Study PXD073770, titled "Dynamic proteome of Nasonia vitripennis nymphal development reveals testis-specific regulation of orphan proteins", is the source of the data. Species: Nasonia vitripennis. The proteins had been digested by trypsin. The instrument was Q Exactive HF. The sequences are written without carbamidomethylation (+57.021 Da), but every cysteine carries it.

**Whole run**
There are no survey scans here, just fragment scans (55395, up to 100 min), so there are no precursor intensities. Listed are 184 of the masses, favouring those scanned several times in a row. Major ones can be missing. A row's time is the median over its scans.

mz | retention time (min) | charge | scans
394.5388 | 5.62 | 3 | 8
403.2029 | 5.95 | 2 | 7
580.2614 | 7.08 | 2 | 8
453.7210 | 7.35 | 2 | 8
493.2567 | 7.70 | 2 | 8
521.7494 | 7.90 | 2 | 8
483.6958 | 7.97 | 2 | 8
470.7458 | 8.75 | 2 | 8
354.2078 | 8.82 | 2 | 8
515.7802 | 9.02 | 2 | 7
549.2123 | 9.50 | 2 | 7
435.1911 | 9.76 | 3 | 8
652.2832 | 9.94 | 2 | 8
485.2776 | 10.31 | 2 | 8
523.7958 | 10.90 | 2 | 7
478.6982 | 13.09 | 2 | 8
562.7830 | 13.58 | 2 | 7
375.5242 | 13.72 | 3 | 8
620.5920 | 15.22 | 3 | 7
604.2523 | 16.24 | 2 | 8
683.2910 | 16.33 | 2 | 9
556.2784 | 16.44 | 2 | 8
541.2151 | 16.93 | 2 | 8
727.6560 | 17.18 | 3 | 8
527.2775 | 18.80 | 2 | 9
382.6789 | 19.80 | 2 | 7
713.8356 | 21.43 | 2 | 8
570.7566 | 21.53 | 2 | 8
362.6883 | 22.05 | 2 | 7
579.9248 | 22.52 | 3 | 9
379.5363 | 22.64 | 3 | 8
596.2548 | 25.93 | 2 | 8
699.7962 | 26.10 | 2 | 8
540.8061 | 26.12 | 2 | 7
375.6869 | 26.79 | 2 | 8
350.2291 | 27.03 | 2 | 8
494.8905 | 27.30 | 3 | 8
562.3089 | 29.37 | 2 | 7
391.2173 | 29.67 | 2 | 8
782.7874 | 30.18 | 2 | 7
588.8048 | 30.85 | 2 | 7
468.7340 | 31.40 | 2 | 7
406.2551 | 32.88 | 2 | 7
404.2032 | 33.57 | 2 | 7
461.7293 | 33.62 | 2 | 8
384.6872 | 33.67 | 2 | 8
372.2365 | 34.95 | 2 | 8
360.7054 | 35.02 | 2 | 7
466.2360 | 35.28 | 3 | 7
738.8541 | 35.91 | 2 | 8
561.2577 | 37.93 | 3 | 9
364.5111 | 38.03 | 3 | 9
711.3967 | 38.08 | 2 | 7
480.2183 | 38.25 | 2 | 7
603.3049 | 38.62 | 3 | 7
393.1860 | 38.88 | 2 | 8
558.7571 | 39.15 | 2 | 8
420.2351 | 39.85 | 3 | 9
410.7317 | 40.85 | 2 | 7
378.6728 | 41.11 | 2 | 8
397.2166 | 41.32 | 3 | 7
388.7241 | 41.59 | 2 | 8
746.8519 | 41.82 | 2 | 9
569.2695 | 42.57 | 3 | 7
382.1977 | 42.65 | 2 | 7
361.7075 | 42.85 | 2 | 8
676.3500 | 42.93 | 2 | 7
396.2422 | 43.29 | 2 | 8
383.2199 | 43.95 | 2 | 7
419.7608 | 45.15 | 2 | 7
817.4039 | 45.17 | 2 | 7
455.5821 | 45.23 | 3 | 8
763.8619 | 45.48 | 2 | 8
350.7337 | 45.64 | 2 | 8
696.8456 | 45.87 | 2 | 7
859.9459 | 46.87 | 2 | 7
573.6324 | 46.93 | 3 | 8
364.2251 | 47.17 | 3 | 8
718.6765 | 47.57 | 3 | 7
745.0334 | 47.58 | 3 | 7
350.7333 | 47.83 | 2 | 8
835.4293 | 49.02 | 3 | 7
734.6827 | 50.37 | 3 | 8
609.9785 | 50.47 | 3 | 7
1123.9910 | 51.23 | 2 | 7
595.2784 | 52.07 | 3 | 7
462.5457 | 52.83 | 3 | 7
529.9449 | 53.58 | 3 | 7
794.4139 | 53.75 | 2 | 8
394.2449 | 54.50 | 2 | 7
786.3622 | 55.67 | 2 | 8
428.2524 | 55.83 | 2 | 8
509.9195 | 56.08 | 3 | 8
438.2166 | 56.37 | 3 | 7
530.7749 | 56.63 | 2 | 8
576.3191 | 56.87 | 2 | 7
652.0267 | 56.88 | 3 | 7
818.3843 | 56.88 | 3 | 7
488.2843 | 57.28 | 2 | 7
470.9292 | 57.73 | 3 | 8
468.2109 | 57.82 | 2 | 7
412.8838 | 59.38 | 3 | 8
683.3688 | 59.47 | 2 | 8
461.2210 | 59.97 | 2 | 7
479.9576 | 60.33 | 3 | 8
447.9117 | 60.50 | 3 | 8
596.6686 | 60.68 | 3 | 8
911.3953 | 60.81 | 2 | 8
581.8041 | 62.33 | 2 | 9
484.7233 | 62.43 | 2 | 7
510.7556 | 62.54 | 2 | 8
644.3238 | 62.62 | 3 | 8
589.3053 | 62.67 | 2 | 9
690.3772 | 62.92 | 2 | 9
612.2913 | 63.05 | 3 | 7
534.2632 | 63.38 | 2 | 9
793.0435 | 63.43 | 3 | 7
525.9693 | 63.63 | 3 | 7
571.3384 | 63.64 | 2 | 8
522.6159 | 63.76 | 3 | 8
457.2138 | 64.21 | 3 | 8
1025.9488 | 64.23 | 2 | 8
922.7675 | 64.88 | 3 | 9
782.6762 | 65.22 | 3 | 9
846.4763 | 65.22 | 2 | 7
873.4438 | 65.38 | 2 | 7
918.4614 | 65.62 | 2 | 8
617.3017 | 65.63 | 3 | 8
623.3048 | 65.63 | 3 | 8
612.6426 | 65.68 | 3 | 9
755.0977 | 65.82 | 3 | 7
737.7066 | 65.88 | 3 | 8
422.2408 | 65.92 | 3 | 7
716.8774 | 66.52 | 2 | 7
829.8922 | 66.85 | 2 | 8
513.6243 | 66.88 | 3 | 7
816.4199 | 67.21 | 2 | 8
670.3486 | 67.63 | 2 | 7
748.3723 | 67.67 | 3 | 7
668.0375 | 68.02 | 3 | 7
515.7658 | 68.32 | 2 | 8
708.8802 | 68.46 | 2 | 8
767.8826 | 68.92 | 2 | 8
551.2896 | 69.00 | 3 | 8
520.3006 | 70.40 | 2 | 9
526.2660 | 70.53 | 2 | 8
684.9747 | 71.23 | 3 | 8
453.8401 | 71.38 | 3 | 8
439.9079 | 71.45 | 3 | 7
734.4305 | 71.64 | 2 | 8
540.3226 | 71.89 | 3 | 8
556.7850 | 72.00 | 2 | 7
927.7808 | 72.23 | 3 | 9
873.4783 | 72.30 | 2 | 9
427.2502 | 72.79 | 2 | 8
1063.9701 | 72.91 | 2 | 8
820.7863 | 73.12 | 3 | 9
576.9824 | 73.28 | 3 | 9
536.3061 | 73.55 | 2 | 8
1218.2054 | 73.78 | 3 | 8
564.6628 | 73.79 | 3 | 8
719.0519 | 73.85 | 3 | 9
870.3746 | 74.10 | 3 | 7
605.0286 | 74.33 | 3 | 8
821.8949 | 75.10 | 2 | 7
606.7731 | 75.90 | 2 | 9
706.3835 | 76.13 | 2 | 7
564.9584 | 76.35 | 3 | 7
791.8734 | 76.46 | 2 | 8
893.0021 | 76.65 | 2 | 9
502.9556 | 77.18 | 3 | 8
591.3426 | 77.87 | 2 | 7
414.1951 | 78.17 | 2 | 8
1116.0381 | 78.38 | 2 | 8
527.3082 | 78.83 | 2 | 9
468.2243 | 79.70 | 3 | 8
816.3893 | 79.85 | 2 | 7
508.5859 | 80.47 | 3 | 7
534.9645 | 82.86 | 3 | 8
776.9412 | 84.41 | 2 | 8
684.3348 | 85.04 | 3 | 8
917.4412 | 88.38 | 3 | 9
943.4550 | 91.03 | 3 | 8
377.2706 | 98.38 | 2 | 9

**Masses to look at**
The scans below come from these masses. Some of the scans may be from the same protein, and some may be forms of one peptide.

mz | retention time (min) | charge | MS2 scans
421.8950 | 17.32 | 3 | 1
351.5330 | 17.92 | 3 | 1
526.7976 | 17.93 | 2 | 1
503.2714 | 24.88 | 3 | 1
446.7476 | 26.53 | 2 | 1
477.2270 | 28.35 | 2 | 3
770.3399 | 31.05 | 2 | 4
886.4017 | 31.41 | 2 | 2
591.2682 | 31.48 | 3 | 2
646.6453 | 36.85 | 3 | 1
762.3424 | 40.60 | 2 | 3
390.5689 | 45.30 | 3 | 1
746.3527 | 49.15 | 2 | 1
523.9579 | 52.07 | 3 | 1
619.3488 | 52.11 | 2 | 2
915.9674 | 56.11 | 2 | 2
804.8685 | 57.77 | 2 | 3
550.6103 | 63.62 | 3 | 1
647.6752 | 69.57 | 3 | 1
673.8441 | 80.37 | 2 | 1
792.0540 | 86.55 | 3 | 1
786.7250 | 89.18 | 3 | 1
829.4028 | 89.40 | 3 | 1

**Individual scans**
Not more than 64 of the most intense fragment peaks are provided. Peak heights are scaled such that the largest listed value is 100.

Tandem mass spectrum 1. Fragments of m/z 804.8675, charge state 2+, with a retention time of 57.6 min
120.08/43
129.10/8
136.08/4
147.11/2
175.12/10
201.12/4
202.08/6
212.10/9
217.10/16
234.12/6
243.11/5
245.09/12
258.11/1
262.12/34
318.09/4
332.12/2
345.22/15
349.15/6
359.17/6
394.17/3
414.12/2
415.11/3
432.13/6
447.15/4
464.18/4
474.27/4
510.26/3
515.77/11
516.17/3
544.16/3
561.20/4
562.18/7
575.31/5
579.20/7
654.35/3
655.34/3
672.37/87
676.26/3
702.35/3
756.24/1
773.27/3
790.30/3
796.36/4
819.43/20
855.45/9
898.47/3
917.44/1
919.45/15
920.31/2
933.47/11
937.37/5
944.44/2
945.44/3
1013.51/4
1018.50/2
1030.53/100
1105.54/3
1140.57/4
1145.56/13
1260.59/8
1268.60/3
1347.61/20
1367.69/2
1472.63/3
Explained peaks: y1 +R = 175.12 | y3 +GL = 345.22 | y4 +E = 474.27 | y5 +T = 575.31 | y6 +P = 672.37 | y7 +F = 819.43 | y8 +N = 933.47 | y9 +P = 1030.53 | y9++ = 515.77 | y10 +D = 1145.56 | y11 +D = 1260.59 | y12 +S = 1347.61 | b2 +FN = 262.12 | b3 +S = 349.15 | b4 +D = 464.18 | b5 +D = 579.20 | b6 +P = 676.26 | b7 +N = 790.30 | b8 +F = 937.37 | y6-H2O = 654.35 | y6-NH3 = 655.34 | y9-NH3 = 1013.51 | b2-NH3 = 245.09 | b3-NH3 = 332.12 | b4-NH3 = 447.15 | b5-H2O = 561.20 | b5-NH3 = 562.18 | b7-NH3 = 773.27 | a2 = 234.12 | internal NS = 202.08 | internal PN = 212.10 | internal SDD = 318.09 | internal PNF = 359.17 | internal NSDD = 432.13 | Imm-F = 120.08
Top hit: FNSDDPNFPTEGLR - 99%

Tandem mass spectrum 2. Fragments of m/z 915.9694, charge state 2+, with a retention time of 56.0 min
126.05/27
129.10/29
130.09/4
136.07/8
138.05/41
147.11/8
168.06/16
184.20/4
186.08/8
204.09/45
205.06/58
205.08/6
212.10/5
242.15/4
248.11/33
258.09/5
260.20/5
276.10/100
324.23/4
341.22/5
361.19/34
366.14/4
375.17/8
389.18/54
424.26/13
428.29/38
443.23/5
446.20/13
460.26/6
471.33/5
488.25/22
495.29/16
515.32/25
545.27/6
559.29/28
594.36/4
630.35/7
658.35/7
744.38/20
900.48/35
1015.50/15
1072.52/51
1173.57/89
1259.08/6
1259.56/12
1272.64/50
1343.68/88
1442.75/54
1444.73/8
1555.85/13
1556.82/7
Explained peaks: y1 +K = 147.11 | y2 +L = 260.20 | y4 +PA = 428.29 | y5 +S = 515.32 | y6 +D = 630.35 | y7 +N = 744.38 | y9 +GV = 900.48 | y10 +D = 1015.50 | y11 +G = 1072.52 | y12 +T = 1173.57 | y13 +V = 1272.64 | y14 +A = 1343.68 | y15 +V = 1442.75 | b2 +M[Oxidation]G = 205.06 | b3 +A = 276.10 | b4 +I = 389.18 | b5 +V = 488.25 | b6 +A = 559.29 | b7 +V = 658.35 | y1-H2O = 129.10 | y1-NH3 = 130.09 | b3-CH4SO = 212.10 | b3-H2O = 258.09 | b5-CH4SO = 424.26 | b6-CH4SO = 495.29 | b7-CH4SO = 594.36 | a3 = 248.11 | a4 = 361.19 | a5 = 460.26 | internal GAI = 242.15 | internal GAIV = 341.22
Top hit: M[Oxidation]GAIVAVTGDGVNDSPALK - 99%

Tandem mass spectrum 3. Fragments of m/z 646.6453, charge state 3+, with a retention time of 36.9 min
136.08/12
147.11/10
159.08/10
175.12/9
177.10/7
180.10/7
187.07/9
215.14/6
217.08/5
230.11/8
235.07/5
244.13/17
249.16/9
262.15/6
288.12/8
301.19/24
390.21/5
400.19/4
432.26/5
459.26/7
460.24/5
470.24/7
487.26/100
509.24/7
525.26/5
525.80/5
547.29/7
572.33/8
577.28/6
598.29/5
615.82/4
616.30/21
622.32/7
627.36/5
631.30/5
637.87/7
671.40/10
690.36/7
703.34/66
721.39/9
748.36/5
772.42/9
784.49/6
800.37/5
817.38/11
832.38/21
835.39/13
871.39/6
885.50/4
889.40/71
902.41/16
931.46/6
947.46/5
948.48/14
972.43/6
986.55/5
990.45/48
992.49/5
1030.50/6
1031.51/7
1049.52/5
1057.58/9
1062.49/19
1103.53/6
Explained peaks: y1 +R = 175.12 | y2 +S = 262.15 | y3 +Q = 390.21 | y4 +P = 487.26 | y4++ = 244.13 | y5 +E = 616.30 | y6 +S = 703.34 | y7 +E = 832.38 | y8 +G = 889.40 | y9 +T = 990.45 | y10 +L = 1103.53 | b4 = 432.26 | b5 +D = 547.29 | b7 +NS = 748.36 | b8 +S = 835.39 | b9 +L = 948.48 | b10 +T = 1049.52 | b10++ = 525.26 | y4-NH3 = 470.24 | y5-H2O = 598.29 | y8-H2O = 871.39 | y9-H2O = 972.43 | b8-H2O = 817.38 | b9-NH3 = 931.46 | b10-H2O = 1031.51 | a2 = 177.10 | internal TG = 159.08 | internal GE = 187.07 | internal LT = 215.14 | internal ES = 217.08 | internal TGE = 288.12
Top hit: GFKVDNSSLTGESEPQSR - 99%
Probable second peptide in the scan: TQDEQLELCR, 2+, precursor 646.30. Ions: b2 = 230.11 | y4 = 577.28 | y5 = 690.36 | y7 = 947.46 | y8 = 1062.49

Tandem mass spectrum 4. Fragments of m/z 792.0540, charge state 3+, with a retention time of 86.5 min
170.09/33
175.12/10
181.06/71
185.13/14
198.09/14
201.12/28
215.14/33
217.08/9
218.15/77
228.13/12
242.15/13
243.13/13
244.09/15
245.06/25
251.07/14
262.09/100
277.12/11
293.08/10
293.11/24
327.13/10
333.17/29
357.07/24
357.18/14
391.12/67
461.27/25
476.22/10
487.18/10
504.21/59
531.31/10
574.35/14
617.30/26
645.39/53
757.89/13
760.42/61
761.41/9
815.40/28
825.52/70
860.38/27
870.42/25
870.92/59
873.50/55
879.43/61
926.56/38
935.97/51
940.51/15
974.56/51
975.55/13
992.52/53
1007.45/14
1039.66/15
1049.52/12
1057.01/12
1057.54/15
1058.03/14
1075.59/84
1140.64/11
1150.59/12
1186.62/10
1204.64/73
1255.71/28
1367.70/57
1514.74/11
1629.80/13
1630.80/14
Explained peaks: y2 +AK = 218.15 | y3 +D = 333.17 | y4 +K = 461.27 | y5 +L = 574.35 | y6 +A = 645.39 | y7 +D = 760.42 | y8 +L = 873.50 | y9 +T = 974.56 | y10 +T = 1075.59 | y11 +E = 1204.64 | y12 +Y = 1367.70 | y13++ +F = 757.89 | y14 +D = 1629.80 | y14++ = 815.40 | y15++ +Q = 879.43 | y16++ +L = 935.97 | y17++ +L = 992.52 | b2 +NM[Oxidation] = 262.09 | b3 +E = 391.12 | b4 +L = 504.21 | b5 +L = 617.30 | b7 +QD = 860.38 | b8 +F = 1007.45 | y2-NH3 = 201.12 | y11-H2O = 1186.62 | y15-H2O++ = 870.42 | y15-NH3++ = 870.92 | b2-CH4SO = 198.09 | b2-NH3 = 245.06 | b3-CH4SO = 327.13 | b4-NH3 = 487.18 | internal AL = 185.13 | internal TL = 215.14 | internal LQ = 242.15 | internal EL = 243.13 | internal QD = 244.09 | internal YE = 293.11 | internal LQD = 357.18 | y14 iso1 = 1630.80
Top hit: NM[Oxidation]ELLQDFYETTLDALKDAK - 99%

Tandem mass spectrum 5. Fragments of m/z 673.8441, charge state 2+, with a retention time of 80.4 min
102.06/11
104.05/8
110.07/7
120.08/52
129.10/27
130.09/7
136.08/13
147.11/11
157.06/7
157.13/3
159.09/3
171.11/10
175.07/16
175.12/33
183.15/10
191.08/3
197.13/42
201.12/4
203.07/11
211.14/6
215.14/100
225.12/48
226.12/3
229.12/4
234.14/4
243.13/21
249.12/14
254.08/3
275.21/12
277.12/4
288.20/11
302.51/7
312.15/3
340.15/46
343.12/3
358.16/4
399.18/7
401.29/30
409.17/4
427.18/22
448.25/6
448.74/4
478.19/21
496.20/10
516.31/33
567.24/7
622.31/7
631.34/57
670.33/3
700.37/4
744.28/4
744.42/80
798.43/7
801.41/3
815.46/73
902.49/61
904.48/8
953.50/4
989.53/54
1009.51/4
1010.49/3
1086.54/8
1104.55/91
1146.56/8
Explained peaks: y1 +R = 175.12 | y2 +L = 288.20 | y3 +I = 401.29 | y4 +D = 516.31 | y5 +D = 631.34 | y6 +L = 744.42 | y7 +A = 815.46 | y8 +S = 902.49 | y9 +S = 989.53 | y10 +D = 1104.55 | b2 +EL = 243.13 | b3 +D = 358.16 | y7-NH3 = 798.43 | y10-H2O = 1086.54 | b2-H2O = 225.12 | b3-H2O = 340.15 | b4-H2O = 427.18 | a1 = 102.06 | a2 = 215.14 | internal SS-H2O = 157.06 | internal SS = 175.07 | internal LD-CO = 201.12 | internal DS = 203.07 | internal LD = 229.12
Top hit: ELDSSALDDILR - 99%

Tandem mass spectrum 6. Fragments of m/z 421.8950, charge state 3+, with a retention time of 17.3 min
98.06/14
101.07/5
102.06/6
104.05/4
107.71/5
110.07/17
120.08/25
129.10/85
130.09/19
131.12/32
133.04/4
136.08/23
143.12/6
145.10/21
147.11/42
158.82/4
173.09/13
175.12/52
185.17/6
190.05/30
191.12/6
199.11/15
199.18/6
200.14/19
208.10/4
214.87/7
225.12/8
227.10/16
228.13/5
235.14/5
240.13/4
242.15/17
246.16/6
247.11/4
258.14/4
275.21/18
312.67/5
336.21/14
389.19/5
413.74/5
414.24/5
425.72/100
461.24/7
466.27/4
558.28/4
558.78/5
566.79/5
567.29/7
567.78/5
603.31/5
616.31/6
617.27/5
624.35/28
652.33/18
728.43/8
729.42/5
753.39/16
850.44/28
Explained peaks: y1 +R = 175.12 | y3 +YK = 466.27 | y5 +GT = 624.35 | y5++ = 312.67 | y6 +E = 753.39 | y7 +P = 850.44 | y7++ = 425.72 | y8++ +A = 461.24 | b2 +LQ = 242.15 | b4 +TA = 414.24 | y10-H2O++ = 566.79 | y10-NH3++ = 567.29 | b2-NH3 = 225.12 | Imm-Q = 101.07 | Imm-E = 102.06 | Imm-Y = 136.08
Top hit: LQTAPEGTYKR - 99%

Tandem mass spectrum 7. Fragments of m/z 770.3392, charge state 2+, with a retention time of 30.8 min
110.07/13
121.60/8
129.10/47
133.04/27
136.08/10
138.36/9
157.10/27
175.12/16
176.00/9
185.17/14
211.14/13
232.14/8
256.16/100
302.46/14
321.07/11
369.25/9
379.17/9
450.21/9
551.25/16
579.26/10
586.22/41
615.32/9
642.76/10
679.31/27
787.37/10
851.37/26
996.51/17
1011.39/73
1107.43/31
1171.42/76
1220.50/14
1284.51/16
Explained peaks: y1 +R = 175.12 | y2 +G = 232.14 | y3 +M[Oxidation] = 379.17 | y4 +A = 450.21 | y5 +T = 551.25 | y6 +Q = 679.31 | y8 +GD = 851.37 | y9 +C = 1011.39 | y10 +C = 1171.42 | y10++ = 586.22 | y11 +I = 1284.51 | y11++ = 642.76 | b2 +GV = 157.10 | b3 +V = 256.16 | b4 +I = 369.25 | y6-CH4SO = 615.32 | y8-CH4SO = 787.37 | y10-CH4SO = 1107.43 | y11-CH4SO = 1220.50 | a2 = 129.10 | internal CC = 321.07 | Imm-C(cam) = 133.04
Top hit: GVVICCGDQTAM[Oxidation]GR - 99%

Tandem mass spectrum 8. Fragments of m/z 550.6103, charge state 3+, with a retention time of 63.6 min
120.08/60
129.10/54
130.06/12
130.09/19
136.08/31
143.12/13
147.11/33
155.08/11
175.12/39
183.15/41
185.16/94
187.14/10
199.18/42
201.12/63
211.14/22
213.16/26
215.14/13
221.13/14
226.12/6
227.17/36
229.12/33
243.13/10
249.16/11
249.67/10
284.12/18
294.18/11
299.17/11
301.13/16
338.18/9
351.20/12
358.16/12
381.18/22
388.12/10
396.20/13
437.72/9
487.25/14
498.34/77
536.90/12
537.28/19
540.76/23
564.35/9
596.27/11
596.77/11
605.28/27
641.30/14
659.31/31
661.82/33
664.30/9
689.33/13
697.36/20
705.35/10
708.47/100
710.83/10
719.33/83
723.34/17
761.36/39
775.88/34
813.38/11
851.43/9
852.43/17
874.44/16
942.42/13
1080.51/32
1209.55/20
Explained peaks: y1 +K = 147.11 | y2 +F = 294.18 | y3 +G = 351.20 | y4 +W = 537.28 | y6 +GE = 723.34 | y7 +K = 851.43 | y10 +GGD = 1080.51 | y10++ = 540.76 | y11 +E = 1209.55 | y11++ = 605.28 | y12++ +L = 661.82 | y13++ +D = 719.33 | y14++ +L = 775.88 | b2 +VL = 213.16 | y1-H2O = 129.10 | y1-NH3 = 130.09 | y11-H2O++ = 596.27 | y11-NH3++ = 596.77 | y13-NH3++ = 710.83 | b12-H2O++ = 641.30 | a2 = 185.16 | internal DLE = 358.16 | Imm-F = 120.08
Top hit: VLDLEGGDKGEWGFK - 99%
Probable second peptide in the scan: HYLSTGPGEPLPLLR, 3+, precursor 550.64. Ions: y1 = 175.12 | b2 = 301.13 | y4 = 498.34 | b6 = 659.31 | y6 = 708.47 | b8 = 813.38 | b9 = 942.42

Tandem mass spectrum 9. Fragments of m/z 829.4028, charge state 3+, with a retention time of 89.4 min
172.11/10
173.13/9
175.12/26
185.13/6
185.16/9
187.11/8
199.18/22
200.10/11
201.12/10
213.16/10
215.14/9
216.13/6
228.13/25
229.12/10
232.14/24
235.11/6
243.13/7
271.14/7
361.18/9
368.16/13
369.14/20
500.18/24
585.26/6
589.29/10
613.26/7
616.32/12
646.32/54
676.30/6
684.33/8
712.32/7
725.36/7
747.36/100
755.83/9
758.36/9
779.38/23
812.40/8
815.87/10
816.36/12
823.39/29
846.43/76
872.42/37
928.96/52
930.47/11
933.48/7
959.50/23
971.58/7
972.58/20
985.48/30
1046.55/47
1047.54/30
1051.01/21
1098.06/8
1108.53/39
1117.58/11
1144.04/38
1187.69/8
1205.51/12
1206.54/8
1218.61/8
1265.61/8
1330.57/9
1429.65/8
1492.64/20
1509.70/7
Explained peaks: y1 +R = 175.12 | y2 +G = 232.14 | y3 +E = 361.18 | y5 +VE = 589.29 | y6 +G = 646.32 | y7 +T = 747.36 | y8 +V = 846.43 | y9 +I = 959.50 | y10 +S = 1046.55 | y11 +A = 1117.58 | y15++ = 815.87 | y16++ +L = 872.42 | y17++ +L = 928.96 | y18++ +I = 985.48 | y19++ +M = 1051.01 | y20++ +D = 1108.53 | y21++ +A = 1144.04 | b2 +QA = 200.10 | b3 +A = 271.14 | b4-H2O = 368.16 | b4-NH3 = 369.14 | b5-NH3 = 500.18 | b6-NH3 = 613.26 | b7-H2O = 725.36 | b11-NH3 = 1205.51 | a2 = 172.11 | precursor-H2O+++ = 823.39 | internal SI-CO = 173.13 | internal IV-CO = 185.16 | internal SI = 201.12 | internal IV = 213.16 | internal VE = 229.12 | y15++ iso1 = 816.36
Top hit: QAADMILLDDNFASIVTGVEEGR with a sodium ion in place of a proton (+21.982 Da) (unlocalised) - 90%

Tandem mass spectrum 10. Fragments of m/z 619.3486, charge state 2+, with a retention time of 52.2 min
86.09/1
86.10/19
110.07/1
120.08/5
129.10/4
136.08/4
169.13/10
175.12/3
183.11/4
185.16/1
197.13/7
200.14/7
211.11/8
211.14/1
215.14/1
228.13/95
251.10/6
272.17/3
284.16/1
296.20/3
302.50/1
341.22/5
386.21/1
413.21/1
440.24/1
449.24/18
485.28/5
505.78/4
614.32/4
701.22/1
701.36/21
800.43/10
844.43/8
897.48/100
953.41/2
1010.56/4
Explained peaks: y1 +R = 175.12 | y2 +P = 272.17 | y3 +N = 386.21 | y4 +V = 485.28 | y5 +E = 614.32 | y6 +S = 701.36 | y7 +V = 800.43 | y8 +P = 897.48 | y8++ = 449.24 | y9 +I = 1010.56 | y9++ = 505.78 | b2 +LN = 228.13 | b3 +I = 341.22 | y8-H2O++ = 440.24 | b2-NH3 = 211.11 | a2 = 200.14 | internal PV-CO = 169.13 | internal PV = 197.13 | internal IP = 211.14 | internal PVS = 284.16 | internal PVSE = 413.21 | Imm-L/I = 86.10
Top hit: LNIPVSEVNPR - 99%

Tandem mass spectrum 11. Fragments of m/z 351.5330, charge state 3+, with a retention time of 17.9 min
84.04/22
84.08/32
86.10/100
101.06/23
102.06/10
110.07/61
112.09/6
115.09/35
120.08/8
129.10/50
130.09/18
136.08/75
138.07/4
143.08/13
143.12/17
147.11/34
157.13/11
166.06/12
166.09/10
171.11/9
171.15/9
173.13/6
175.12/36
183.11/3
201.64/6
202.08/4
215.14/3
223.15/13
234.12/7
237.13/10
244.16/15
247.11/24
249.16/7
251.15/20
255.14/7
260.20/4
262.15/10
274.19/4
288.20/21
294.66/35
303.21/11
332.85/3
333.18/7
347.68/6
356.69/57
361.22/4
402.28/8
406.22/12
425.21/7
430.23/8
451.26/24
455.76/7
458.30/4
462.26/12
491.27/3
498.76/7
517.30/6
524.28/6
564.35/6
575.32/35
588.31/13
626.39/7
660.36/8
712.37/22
Explained peaks: y1 +R = 175.12 | y2 +L = 288.20 | y5 +GTE = 575.32 | y6 +H = 712.37 | y6++ = 356.69 | y7++ +V = 406.22 | y8++ +V = 455.76 | b2 +AA = 143.08 | y6-H2O++ = 347.68 | a2 = 115.09 | Imm-E-H2O = 84.04 | Imm-L/I = 86.10 | Imm-E = 102.06 | Imm-H = 110.07 | Imm-R-NH3 = 112.09
Top hit: AAVVHGTELR - 99%

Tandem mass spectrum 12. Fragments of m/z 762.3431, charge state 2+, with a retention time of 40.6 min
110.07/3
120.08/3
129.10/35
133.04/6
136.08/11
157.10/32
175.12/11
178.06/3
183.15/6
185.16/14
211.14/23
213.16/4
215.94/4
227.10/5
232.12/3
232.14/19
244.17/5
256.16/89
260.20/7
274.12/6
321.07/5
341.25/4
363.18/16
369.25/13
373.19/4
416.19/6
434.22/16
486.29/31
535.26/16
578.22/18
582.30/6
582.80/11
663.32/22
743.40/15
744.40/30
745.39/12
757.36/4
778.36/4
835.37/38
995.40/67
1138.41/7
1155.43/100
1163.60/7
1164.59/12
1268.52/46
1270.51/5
Compared with scan 7, the neutral mass is about 15.99 Da lighter. Shared peaks include scan 7's b2, b3, b4, y1 and y2. Moved by the same mass: scan 7's y3 to 363.18, y4 to 434.22, y5 to 535.26, y6 to 663.32, y8 to 835.37.
Explained peaks: y1 +R = 175.12 | y2 +G = 232.14 | y3 +M = 363.18 | y4 +A = 434.22 | y5 +T = 535.26 | y6 +Q = 663.32 | y8 +GD = 835.37 | y9 +C = 995.40 | y10 +C = 1155.43 | y10++ = 578.22 | y11 +I = 1268.52 | b2 +GV = 157.10 | b3 +V = 256.16 | b4 +I = 369.25 | y10-NH3 = 1138.41 | a2 = 129.10 | a4 = 341.25 | internal VI-CO = 185.16 | internal VI = 213.16 | internal IC = 274.12 | internal CC = 321.07 | internal VIC = 373.19 | Imm-C(cam) = 133.04
Top hit: GVVICCGDQTAMGR - 99%

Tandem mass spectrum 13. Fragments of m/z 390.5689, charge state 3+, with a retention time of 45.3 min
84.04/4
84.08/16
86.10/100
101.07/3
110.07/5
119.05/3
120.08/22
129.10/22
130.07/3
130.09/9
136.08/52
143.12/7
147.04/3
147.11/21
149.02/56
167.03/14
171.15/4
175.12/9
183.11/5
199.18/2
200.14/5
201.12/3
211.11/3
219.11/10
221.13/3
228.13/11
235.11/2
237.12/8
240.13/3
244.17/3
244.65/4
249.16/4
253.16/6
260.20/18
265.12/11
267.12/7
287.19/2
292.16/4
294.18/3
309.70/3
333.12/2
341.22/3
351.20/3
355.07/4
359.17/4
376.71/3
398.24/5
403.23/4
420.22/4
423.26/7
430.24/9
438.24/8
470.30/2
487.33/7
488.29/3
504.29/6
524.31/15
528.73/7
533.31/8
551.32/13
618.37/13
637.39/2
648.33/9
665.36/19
Explained peaks: y1 +K = 147.11 | y2 +I = 260.20 | y3 +Y = 423.26 | y4 +T = 524.31 | y5 +L = 637.39 | b2 +YK = 292.16 | b3 +Q = 420.22 | b4 +L = 533.31 | y1-H2O = 129.10 | y1-NH3 = 130.09 | Imm-Q-NH3 = 84.04 | Imm-K-NH3 = 84.08 | Imm-L/I = 86.10 | Imm-Q = 101.07 | Imm-Y = 136.08
Top hit: YKQLLTYIK - 99%

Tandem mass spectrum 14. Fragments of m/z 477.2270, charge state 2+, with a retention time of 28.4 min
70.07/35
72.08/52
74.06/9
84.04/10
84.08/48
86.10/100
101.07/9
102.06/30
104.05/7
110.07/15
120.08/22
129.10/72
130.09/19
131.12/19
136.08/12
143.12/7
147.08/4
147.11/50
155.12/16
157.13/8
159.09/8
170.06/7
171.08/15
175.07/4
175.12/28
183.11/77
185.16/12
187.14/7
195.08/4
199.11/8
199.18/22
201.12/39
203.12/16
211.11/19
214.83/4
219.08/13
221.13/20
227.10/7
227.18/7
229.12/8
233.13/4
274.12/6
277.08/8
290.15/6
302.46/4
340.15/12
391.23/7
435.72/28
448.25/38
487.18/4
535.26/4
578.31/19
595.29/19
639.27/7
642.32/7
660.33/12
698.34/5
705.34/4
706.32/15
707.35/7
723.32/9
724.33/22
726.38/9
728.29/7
Explained peaks: no ion series assigned
Top hit: no confident match

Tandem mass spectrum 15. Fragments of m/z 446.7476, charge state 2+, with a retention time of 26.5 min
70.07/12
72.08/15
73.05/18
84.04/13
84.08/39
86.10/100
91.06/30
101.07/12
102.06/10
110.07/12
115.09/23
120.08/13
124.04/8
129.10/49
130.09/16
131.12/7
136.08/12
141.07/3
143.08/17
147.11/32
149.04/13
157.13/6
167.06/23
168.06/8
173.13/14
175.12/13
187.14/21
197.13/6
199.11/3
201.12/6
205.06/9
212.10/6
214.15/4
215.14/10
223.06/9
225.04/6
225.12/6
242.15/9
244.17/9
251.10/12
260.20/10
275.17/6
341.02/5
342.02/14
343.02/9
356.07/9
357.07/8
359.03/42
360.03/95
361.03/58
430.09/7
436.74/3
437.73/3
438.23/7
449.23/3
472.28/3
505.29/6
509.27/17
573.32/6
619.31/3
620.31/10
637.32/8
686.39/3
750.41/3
Explained peaks: y1 +K = 147.11 | y2 +Q = 275.17 | y4 +SF = 509.27 | y5 +Q = 637.32 | y6 +L = 750.41 | b2 +AA = 143.08 | y1-H2O = 129.10 | y1-NH3 = 130.09 | y5-H2O = 619.31 | y5-NH3 = 620.31 | a2 = 115.09 | precursor-NH3++ = 438.23 | Imm-Q-NH3 = 84.04 | Imm-K-NH3 = 84.08 | Imm-L/I = 86.10 | Imm-Q = 101.07 | Imm-F = 120.08
Top hit: AALQSFQK - 99%

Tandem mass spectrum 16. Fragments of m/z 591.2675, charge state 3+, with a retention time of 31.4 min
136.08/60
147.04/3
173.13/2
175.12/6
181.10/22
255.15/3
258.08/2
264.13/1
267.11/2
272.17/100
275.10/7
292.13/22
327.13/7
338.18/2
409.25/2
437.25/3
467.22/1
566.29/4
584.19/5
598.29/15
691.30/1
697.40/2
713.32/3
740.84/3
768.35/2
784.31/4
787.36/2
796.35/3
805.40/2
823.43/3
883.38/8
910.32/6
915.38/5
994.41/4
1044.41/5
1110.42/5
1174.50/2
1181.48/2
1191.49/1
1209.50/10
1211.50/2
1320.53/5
Explained peaks: y1 +R = 175.12 | y2 +P = 272.17 | y5 +PND = 598.29 | y6 +D = 713.32 | y8 +SD = 915.38 | y9 +E = 1044.41 | y10 +H = 1181.48 | y12++ +SI = 691.30 | y13++ +V = 740.84 | b2 +YQ = 292.13 | b10 = 1174.50 | y2-NH3 = 255.15 | y14-NH3++ = 796.35 | b2-NH3 = 275.10 | a2 = 264.13 | internal HE = 267.11 | internal DPN = 327.13 | internal SIH = 338.18 | internal VSIH = 437.25 | internal SIHE = 467.22 | Imm-Y = 136.08
Top hit: YQVSIHESDDPNDPR - 99%

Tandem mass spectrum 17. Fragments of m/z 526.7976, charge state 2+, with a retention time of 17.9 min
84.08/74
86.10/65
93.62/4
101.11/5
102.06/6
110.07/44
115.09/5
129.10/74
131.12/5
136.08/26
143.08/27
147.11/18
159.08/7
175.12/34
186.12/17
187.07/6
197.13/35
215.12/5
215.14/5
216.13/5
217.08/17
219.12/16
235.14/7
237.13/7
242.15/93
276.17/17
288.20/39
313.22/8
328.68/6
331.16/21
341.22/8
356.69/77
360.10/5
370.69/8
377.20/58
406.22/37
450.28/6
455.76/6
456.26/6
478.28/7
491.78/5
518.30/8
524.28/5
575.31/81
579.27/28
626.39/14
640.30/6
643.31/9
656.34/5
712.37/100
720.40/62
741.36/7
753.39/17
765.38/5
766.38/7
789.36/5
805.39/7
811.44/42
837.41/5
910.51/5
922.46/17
Same neutral mass as scan 11, in a different charge state and at about the same time. Recurring here: that scan's b2, y1, y2, y5, y6, y6++, y7++ and y8++.
Explained peaks: y1 +R = 175.12 | y2 +L = 288.20 | y4 +TE = 518.30 | y5 +G = 575.31 | y6 +H = 712.37 | y6++ = 356.69 | y7 +V = 811.44 | y7++ = 406.22 | y8 +V = 910.51 | y8++ = 455.76 | b2 +AA = 143.08 | b3 +V = 242.15 | b4 +V = 341.22 | b5 +H = 478.28 | b8 +GTE = 765.38 | a2 = 115.09 | a4 = 313.22 | a5 = 450.28 | internal GT = 159.08 | internal VH = 237.13 | Imm-L/I = 86.10 | Imm-E = 102.06 | Imm-H = 110.07 | y8++ iso1 = 456.26
Top hit: AAVVHGTELR - 99%
Probable second peptide in the scan: KSDPVVSYR, 2+, precursor 525.78. Ions: b2 = 216.13 | b3 = 331.16 | y4 = 524.28 | y6 = 720.40 | y8 = 922.46

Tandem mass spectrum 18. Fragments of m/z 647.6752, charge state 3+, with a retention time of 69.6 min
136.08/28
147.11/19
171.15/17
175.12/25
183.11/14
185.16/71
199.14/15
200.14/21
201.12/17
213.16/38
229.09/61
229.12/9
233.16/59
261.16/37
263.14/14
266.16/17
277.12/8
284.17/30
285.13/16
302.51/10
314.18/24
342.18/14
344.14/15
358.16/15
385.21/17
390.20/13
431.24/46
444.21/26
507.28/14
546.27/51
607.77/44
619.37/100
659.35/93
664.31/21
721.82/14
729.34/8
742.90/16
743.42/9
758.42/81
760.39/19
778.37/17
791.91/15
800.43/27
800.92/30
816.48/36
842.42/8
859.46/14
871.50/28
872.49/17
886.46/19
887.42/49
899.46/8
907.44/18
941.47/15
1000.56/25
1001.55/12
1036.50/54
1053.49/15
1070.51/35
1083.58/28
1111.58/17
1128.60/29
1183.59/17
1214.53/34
Explained peaks: y1 +K = 147.11 | y2 +H = 284.17 | y3 +F = 431.24 | y4 +D = 546.27 | y5 +I = 659.35 | y6 +V = 758.42 | y7 +L = 871.50 | y8 +E = 1000.56 | y9 +Q = 1128.60 | y12++ +DLK = 742.90 | y13++ +D = 800.43 | b3 +GGN = 229.09 | b4 +L = 342.18 | b9 = 941.47 | b10 +E = 1070.51 | b11 +L = 1183.59 | y2-H2O = 266.16 | y9-NH3 = 1111.58 | y13-NH3++ = 791.91 | b10-NH3 = 1053.49 | a4 = 314.18 | internal LDD = 344.14 | y13++ iso1 = 800.92
Top hit: GGNLDDLKQELVIDFHK - 99%

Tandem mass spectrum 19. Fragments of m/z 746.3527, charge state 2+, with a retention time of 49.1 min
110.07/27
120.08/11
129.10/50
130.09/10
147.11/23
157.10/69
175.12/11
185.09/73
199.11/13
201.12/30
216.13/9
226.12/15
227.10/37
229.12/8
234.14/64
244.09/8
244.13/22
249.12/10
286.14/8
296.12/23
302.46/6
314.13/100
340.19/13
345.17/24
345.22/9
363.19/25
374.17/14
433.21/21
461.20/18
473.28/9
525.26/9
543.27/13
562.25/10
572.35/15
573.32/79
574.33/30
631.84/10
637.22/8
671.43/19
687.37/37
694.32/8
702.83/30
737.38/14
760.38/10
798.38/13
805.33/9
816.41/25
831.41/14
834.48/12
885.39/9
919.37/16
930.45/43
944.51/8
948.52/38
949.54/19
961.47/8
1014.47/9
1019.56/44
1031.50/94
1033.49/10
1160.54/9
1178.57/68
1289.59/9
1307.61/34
Explained peaks: y1 +K = 147.11 | y2 +S = 234.14 | y3 +E = 363.19 | y5 +PL = 573.32 | y6 +N = 687.37 | y7 +E = 816.41 | y8 +N = 930.45 | y9 +T = 1031.50 | y10 +F = 1178.57 | y11 +E = 1307.61 | y12++ +P = 702.83 | b2 +SP = 185.09 | b3 +E = 314.13 | b4 +F = 461.20 | b5 +T = 562.25 | b7 +NE = 805.33 | y1-H2O = 129.10 | y1-NH3 = 130.09 | y2-H2O = 216.13 | y3-H2O = 345.17 | y9-NH3 = 1014.47 | y10-H2O = 1160.54 | y11-H2O = 1289.59 | y12-NH3++ = 694.32 | b3-H2O = 296.12 | a2 = 157.10 | a3 = 286.14 | a4 = 433.21 | internal PE-CO = 199.11 | internal PE = 227.10 | internal NE = 244.09 | internal FT = 249.12 | internal PLE = 340.19 | internal PEF = 374.17 | Imm-F = 120.08
Top hit: SPEFTNENPLESK - 99%
Probable second peptide in the scan: DIDKANYVVQGLR, 2+, precursor 745.90. Ions: y1 = 175.12 | b2 = 229.12 | y3 = 345.22 | y4 = 473.28 | b5 = 543.27 | y5 = 572.35 | y7 = 834.48 | y8 = 948.52 | y9 = 1019.56

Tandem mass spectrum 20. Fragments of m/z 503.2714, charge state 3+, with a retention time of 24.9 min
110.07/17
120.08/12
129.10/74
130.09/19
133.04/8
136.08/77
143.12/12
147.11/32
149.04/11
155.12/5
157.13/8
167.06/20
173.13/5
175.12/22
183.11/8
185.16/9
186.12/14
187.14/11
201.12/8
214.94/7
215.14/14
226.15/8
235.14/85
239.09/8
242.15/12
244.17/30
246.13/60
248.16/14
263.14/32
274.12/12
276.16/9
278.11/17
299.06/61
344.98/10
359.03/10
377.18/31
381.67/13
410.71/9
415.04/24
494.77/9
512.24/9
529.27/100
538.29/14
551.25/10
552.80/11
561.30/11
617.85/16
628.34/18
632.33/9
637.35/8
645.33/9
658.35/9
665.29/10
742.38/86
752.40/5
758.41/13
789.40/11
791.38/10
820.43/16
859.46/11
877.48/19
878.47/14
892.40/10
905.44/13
Explained peaks: y1 +K = 147.11 | y2 +P = 244.17 | y7 = 752.40 | y10++ +QIQ = 561.30 | y11++ +L = 617.85 | b2 +CL = 274.12 | b5 +LQI = 628.34 | y1-H2O = 129.10 | y1-NH3 = 130.09 | y2-H2O = 226.15 | y10-NH3++ = 552.80 | a1 = 133.04 | a2 = 246.13 | Imm-H = 110.07
Top hit: CLLQIQHGDAKPK - 99%
Probable second peptide in the scan: VYNVPQER, 2+, precursor 502.76. Ions: y1 = 175.12 | b2 = 263.14 | b3 = 377.18 | y4 = 529.27 | y6 = 742.38 | y7 = 905.44

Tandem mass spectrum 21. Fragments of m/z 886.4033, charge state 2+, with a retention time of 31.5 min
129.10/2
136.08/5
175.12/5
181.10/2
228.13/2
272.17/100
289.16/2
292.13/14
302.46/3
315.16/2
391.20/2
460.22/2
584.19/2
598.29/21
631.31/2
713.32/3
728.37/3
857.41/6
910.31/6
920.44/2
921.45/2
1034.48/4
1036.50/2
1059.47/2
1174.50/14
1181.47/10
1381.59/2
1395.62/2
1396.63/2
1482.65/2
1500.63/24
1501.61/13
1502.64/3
The same neutral mass as scan 16, in a different charge state and at about the same time. Recurring here: that scan's b2, b10, y1, y2, y5, y6 and y10.
Explained peaks: y1 +R = 175.12 | y2 +P = 272.17 | y5 +PND = 598.29 | y6 +D = 713.32 | y10 = 1181.47 | y12 +SI = 1381.59 | b2 +YQ = 292.13 | b3 +V = 391.20 | b6 +SIH = 728.37 | b7 +E = 857.41 | b9 +SD = 1059.47 | b10 +D = 1174.50 | b13 +PND = 1500.63 | b4-H2O = 460.22 | internal QV = 228.13 | Imm-Y = 136.08
Top hit: YQVSIHESDDPNDPR - 90%

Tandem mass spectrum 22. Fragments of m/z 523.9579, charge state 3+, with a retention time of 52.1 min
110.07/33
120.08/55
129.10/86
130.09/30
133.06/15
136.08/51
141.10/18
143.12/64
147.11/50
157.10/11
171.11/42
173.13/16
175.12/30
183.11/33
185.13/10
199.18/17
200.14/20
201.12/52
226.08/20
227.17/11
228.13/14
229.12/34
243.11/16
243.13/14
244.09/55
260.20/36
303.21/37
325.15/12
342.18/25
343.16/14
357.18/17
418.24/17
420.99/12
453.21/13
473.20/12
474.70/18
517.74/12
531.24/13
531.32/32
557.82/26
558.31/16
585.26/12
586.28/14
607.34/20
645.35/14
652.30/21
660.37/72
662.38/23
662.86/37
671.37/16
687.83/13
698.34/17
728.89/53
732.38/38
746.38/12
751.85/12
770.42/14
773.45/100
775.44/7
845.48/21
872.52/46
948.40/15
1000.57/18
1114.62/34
Explained peaks: y1 +K = 147.11 | y2 +R = 303.21 | y3 +D = 418.24 | y4 +L = 531.32 | y5 +E = 660.37 | y6 +L = 773.45 | y7 +V = 872.52 | y8 +Q = 1000.57 | y9 +N = 1114.62 | y9++ = 557.82 | y10++ +V = 607.34 | y11++ +Q = 671.37 | y12++ +D = 728.89 | b2 +ID = 229.12 | b3 +Q = 357.18 | b6 +VNQ = 698.34 | y1-H2O = 129.10 | y1-NH3 = 130.09 | y11-H2O++ = 662.38 | y11-NH3++ = 662.86 | a2 = 201.12 | internal QV-CO = 200.14 | internal QV = 228.13 | internal NQ = 243.11 | internal LE = 243.13 | internal DQ = 244.09 | internal QVN = 342.18 | internal DQV = 343.16
Top hit: IDQVNQVLELDRK - 99%

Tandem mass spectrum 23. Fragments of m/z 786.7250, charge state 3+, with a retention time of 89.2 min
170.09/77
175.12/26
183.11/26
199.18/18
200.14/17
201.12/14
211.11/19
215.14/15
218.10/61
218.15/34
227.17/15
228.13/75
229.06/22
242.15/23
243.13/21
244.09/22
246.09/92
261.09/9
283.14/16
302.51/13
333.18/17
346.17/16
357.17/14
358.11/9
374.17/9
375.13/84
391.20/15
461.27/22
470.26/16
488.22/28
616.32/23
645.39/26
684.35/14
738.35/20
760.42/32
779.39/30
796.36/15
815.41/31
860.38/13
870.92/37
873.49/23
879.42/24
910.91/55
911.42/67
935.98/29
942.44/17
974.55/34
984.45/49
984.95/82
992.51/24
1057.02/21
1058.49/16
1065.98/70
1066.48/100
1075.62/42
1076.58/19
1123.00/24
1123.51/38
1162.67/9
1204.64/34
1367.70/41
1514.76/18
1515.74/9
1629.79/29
Relative to scan 4, this peptide measures about 15.99 Da lighter. The peaks in common include that scan's y10, y11, y12, y14, y14++, y15++, y16++ and y17++. Moved by the same mass: that scan's b3 to 375.13, b4 to 488.22.
Explained peaks: y2 +AK = 218.15 | y3 +D = 333.18 | y4 +K = 461.27 | y6 +AL = 645.39 | y7 +D = 760.42 | y8 +L = 873.49 | y9 +T = 974.55 | y10 +T = 1075.62 | y11 +E = 1204.64 | y12 +Y = 1367.70 | y12++ = 684.35 | y13 +F = 1514.76 | y14 +D = 1629.79 | y14++ = 815.41 | y15++ +Q = 879.42 | y16++ +L = 935.98 | y17++ +L = 992.51 | y18++ +E = 1057.02 | b2 +NM = 246.09 | b3 +E = 375.13 | b4 +L = 488.22 | y2-H2O = 200.14 | y2-NH3 = 201.12 | y15-NH3++ = 870.92 | b2-NH3 = 229.06 | b3-NH3 = 358.11 | a2 = 218.10 | internal LL-CO = 199.18 | internal TL = 215.14 | internal LL = 227.17 | internal LQ = 242.15 | internal EL = 243.13 | internal QD = 244.09 | internal ME = 261.09 | internal LQD = 357.17 | internal MEL = 374.17 | internal LLQD = 470.26
Top hit: NMELLQDFYETTLDALKDAK - 99%

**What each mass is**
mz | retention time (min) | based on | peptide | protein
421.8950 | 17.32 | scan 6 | LQTAPEGTYKR | Congested-like trachea protein (A0A7M7HED5)
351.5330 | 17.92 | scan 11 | AAVVHGTELR | Sodium/potassium-transporting ATPase subunit alpha (A0A7M7IQN1)
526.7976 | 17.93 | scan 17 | AAVVHGTELR | Sodium/potassium-transporting ATPase subunit alpha (A0A7M7IQN1)
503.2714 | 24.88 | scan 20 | CLLQIQHGDAKPK | Congested-like trachea protein (A0A7M7HED5)
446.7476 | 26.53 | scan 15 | AALQSFQK | COP9 signalosome complex subunit 2 (A0A7M7GLA0)
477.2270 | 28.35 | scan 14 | unknown | -
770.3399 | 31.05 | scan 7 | GVVICCGDQTAM[Oxidation]GR | Sodium/potassium-transporting ATPase subunit alpha (A0A7M7IQN1)
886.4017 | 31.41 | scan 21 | YQVSIHESDDPNDPR | Sodium/potassium-transporting ATPase subunit alpha (A0A7M7IQN1)
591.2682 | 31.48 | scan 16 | YQVSIHESDDPNDPR | Sodium/potassium-transporting ATPase subunit alpha (A0A7M7IQN1)
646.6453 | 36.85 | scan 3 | GFKVDNSSLTGESEPQSR | Sodium/potassium-transporting ATPase subunit alpha (A0A7M7IQN1)
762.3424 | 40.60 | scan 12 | GVVICCGDQTAMGR | Sodium/potassium-transporting ATPase subunit alpha (A0A7M7IQN1)
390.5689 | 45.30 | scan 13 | YKQLLTYIK | COP9 signalosome complex subunit 2 (A0A7M7GLA0)
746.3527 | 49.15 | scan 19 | SPEFTNENPLESK | Sodium/potassium-transporting ATPase subunit alpha (A0A7M7IQN1)
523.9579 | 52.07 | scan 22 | IDQVNQVLELDRK | COP9 signalosome complex subunit 2 (A0A7M7GLA0)
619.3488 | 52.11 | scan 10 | LNIPVSEVNPR | Sodium/potassium-transporting ATPase subunit alpha (A0A7M7IQN1)
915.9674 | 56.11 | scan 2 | M[Oxidation]GAIVAVTGDGVNDSPALK | Sodium/potassium-transporting ATPase subunit alpha (A0A7M7IQN1)
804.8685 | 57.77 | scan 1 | FNSDDPNFPTEGLR | Sodium/potassium-transporting ATPase subunit alpha (A0A7M7IQN1)
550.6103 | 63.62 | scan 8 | VLDLEGGDKGEWGFK | COP9 signalosome complex subunit 2 (A0A7M7GLA0)
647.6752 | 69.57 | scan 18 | GGNLDDLKQELVIDFHK | Sodium/potassium-transporting ATPase subunit alpha (A0A7M7IQN1)
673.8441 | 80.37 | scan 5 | ELDSSALDDILR | Sodium/potassium-transporting ATPase subunit alpha (A0A7M7IQN1)
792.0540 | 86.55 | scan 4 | NM[Oxidation]ELLQDFYETTLDALKDAK | COP9 signalosome complex subunit 2 (A0A7M7GLA0)
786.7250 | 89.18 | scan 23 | NMELLQDFYETTLDALKDAK | COP9 signalosome complex subunit 2 (A0A7M7GLA0)
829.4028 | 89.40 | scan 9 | QAADMILLDDNFASIVTGVEEGR, carrying a sodium ion in place of a proton (+21.982 Da) at an undetermined site | Sodium/potassium-transporting ATPase subunit alpha (A0A7M7IQN1)

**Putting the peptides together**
- Scans 1, 2, 3, 5, 7, 9, 10, 11, 12, 16, 17, 18, 19 and 21: 11 peptides of Sodium/potassium-transporting ATPase subunit alpha (A0A7M7IQN1). These scans cover residues 50-66, 231-261, 277-290, 509-523, 592-605, 669-679, 683-704, 729-747 and 765-787 of its 1044 residues.
- Scans 4, 8, 13, 15, 22 and 23: 5 peptides of COP9 signalosome complex subunit 2 (100120074, A0A7M7GLA0). These scans cover residues 49-71, 93-101, 125-144 and 403-415 of its 444 residues.
- Scans 6 and 20: 2 peptides of Congested-like trachea protein (100120698, A0A7M7HED5). These scans cover residues 133-145 and 231-241 of its 295 residues.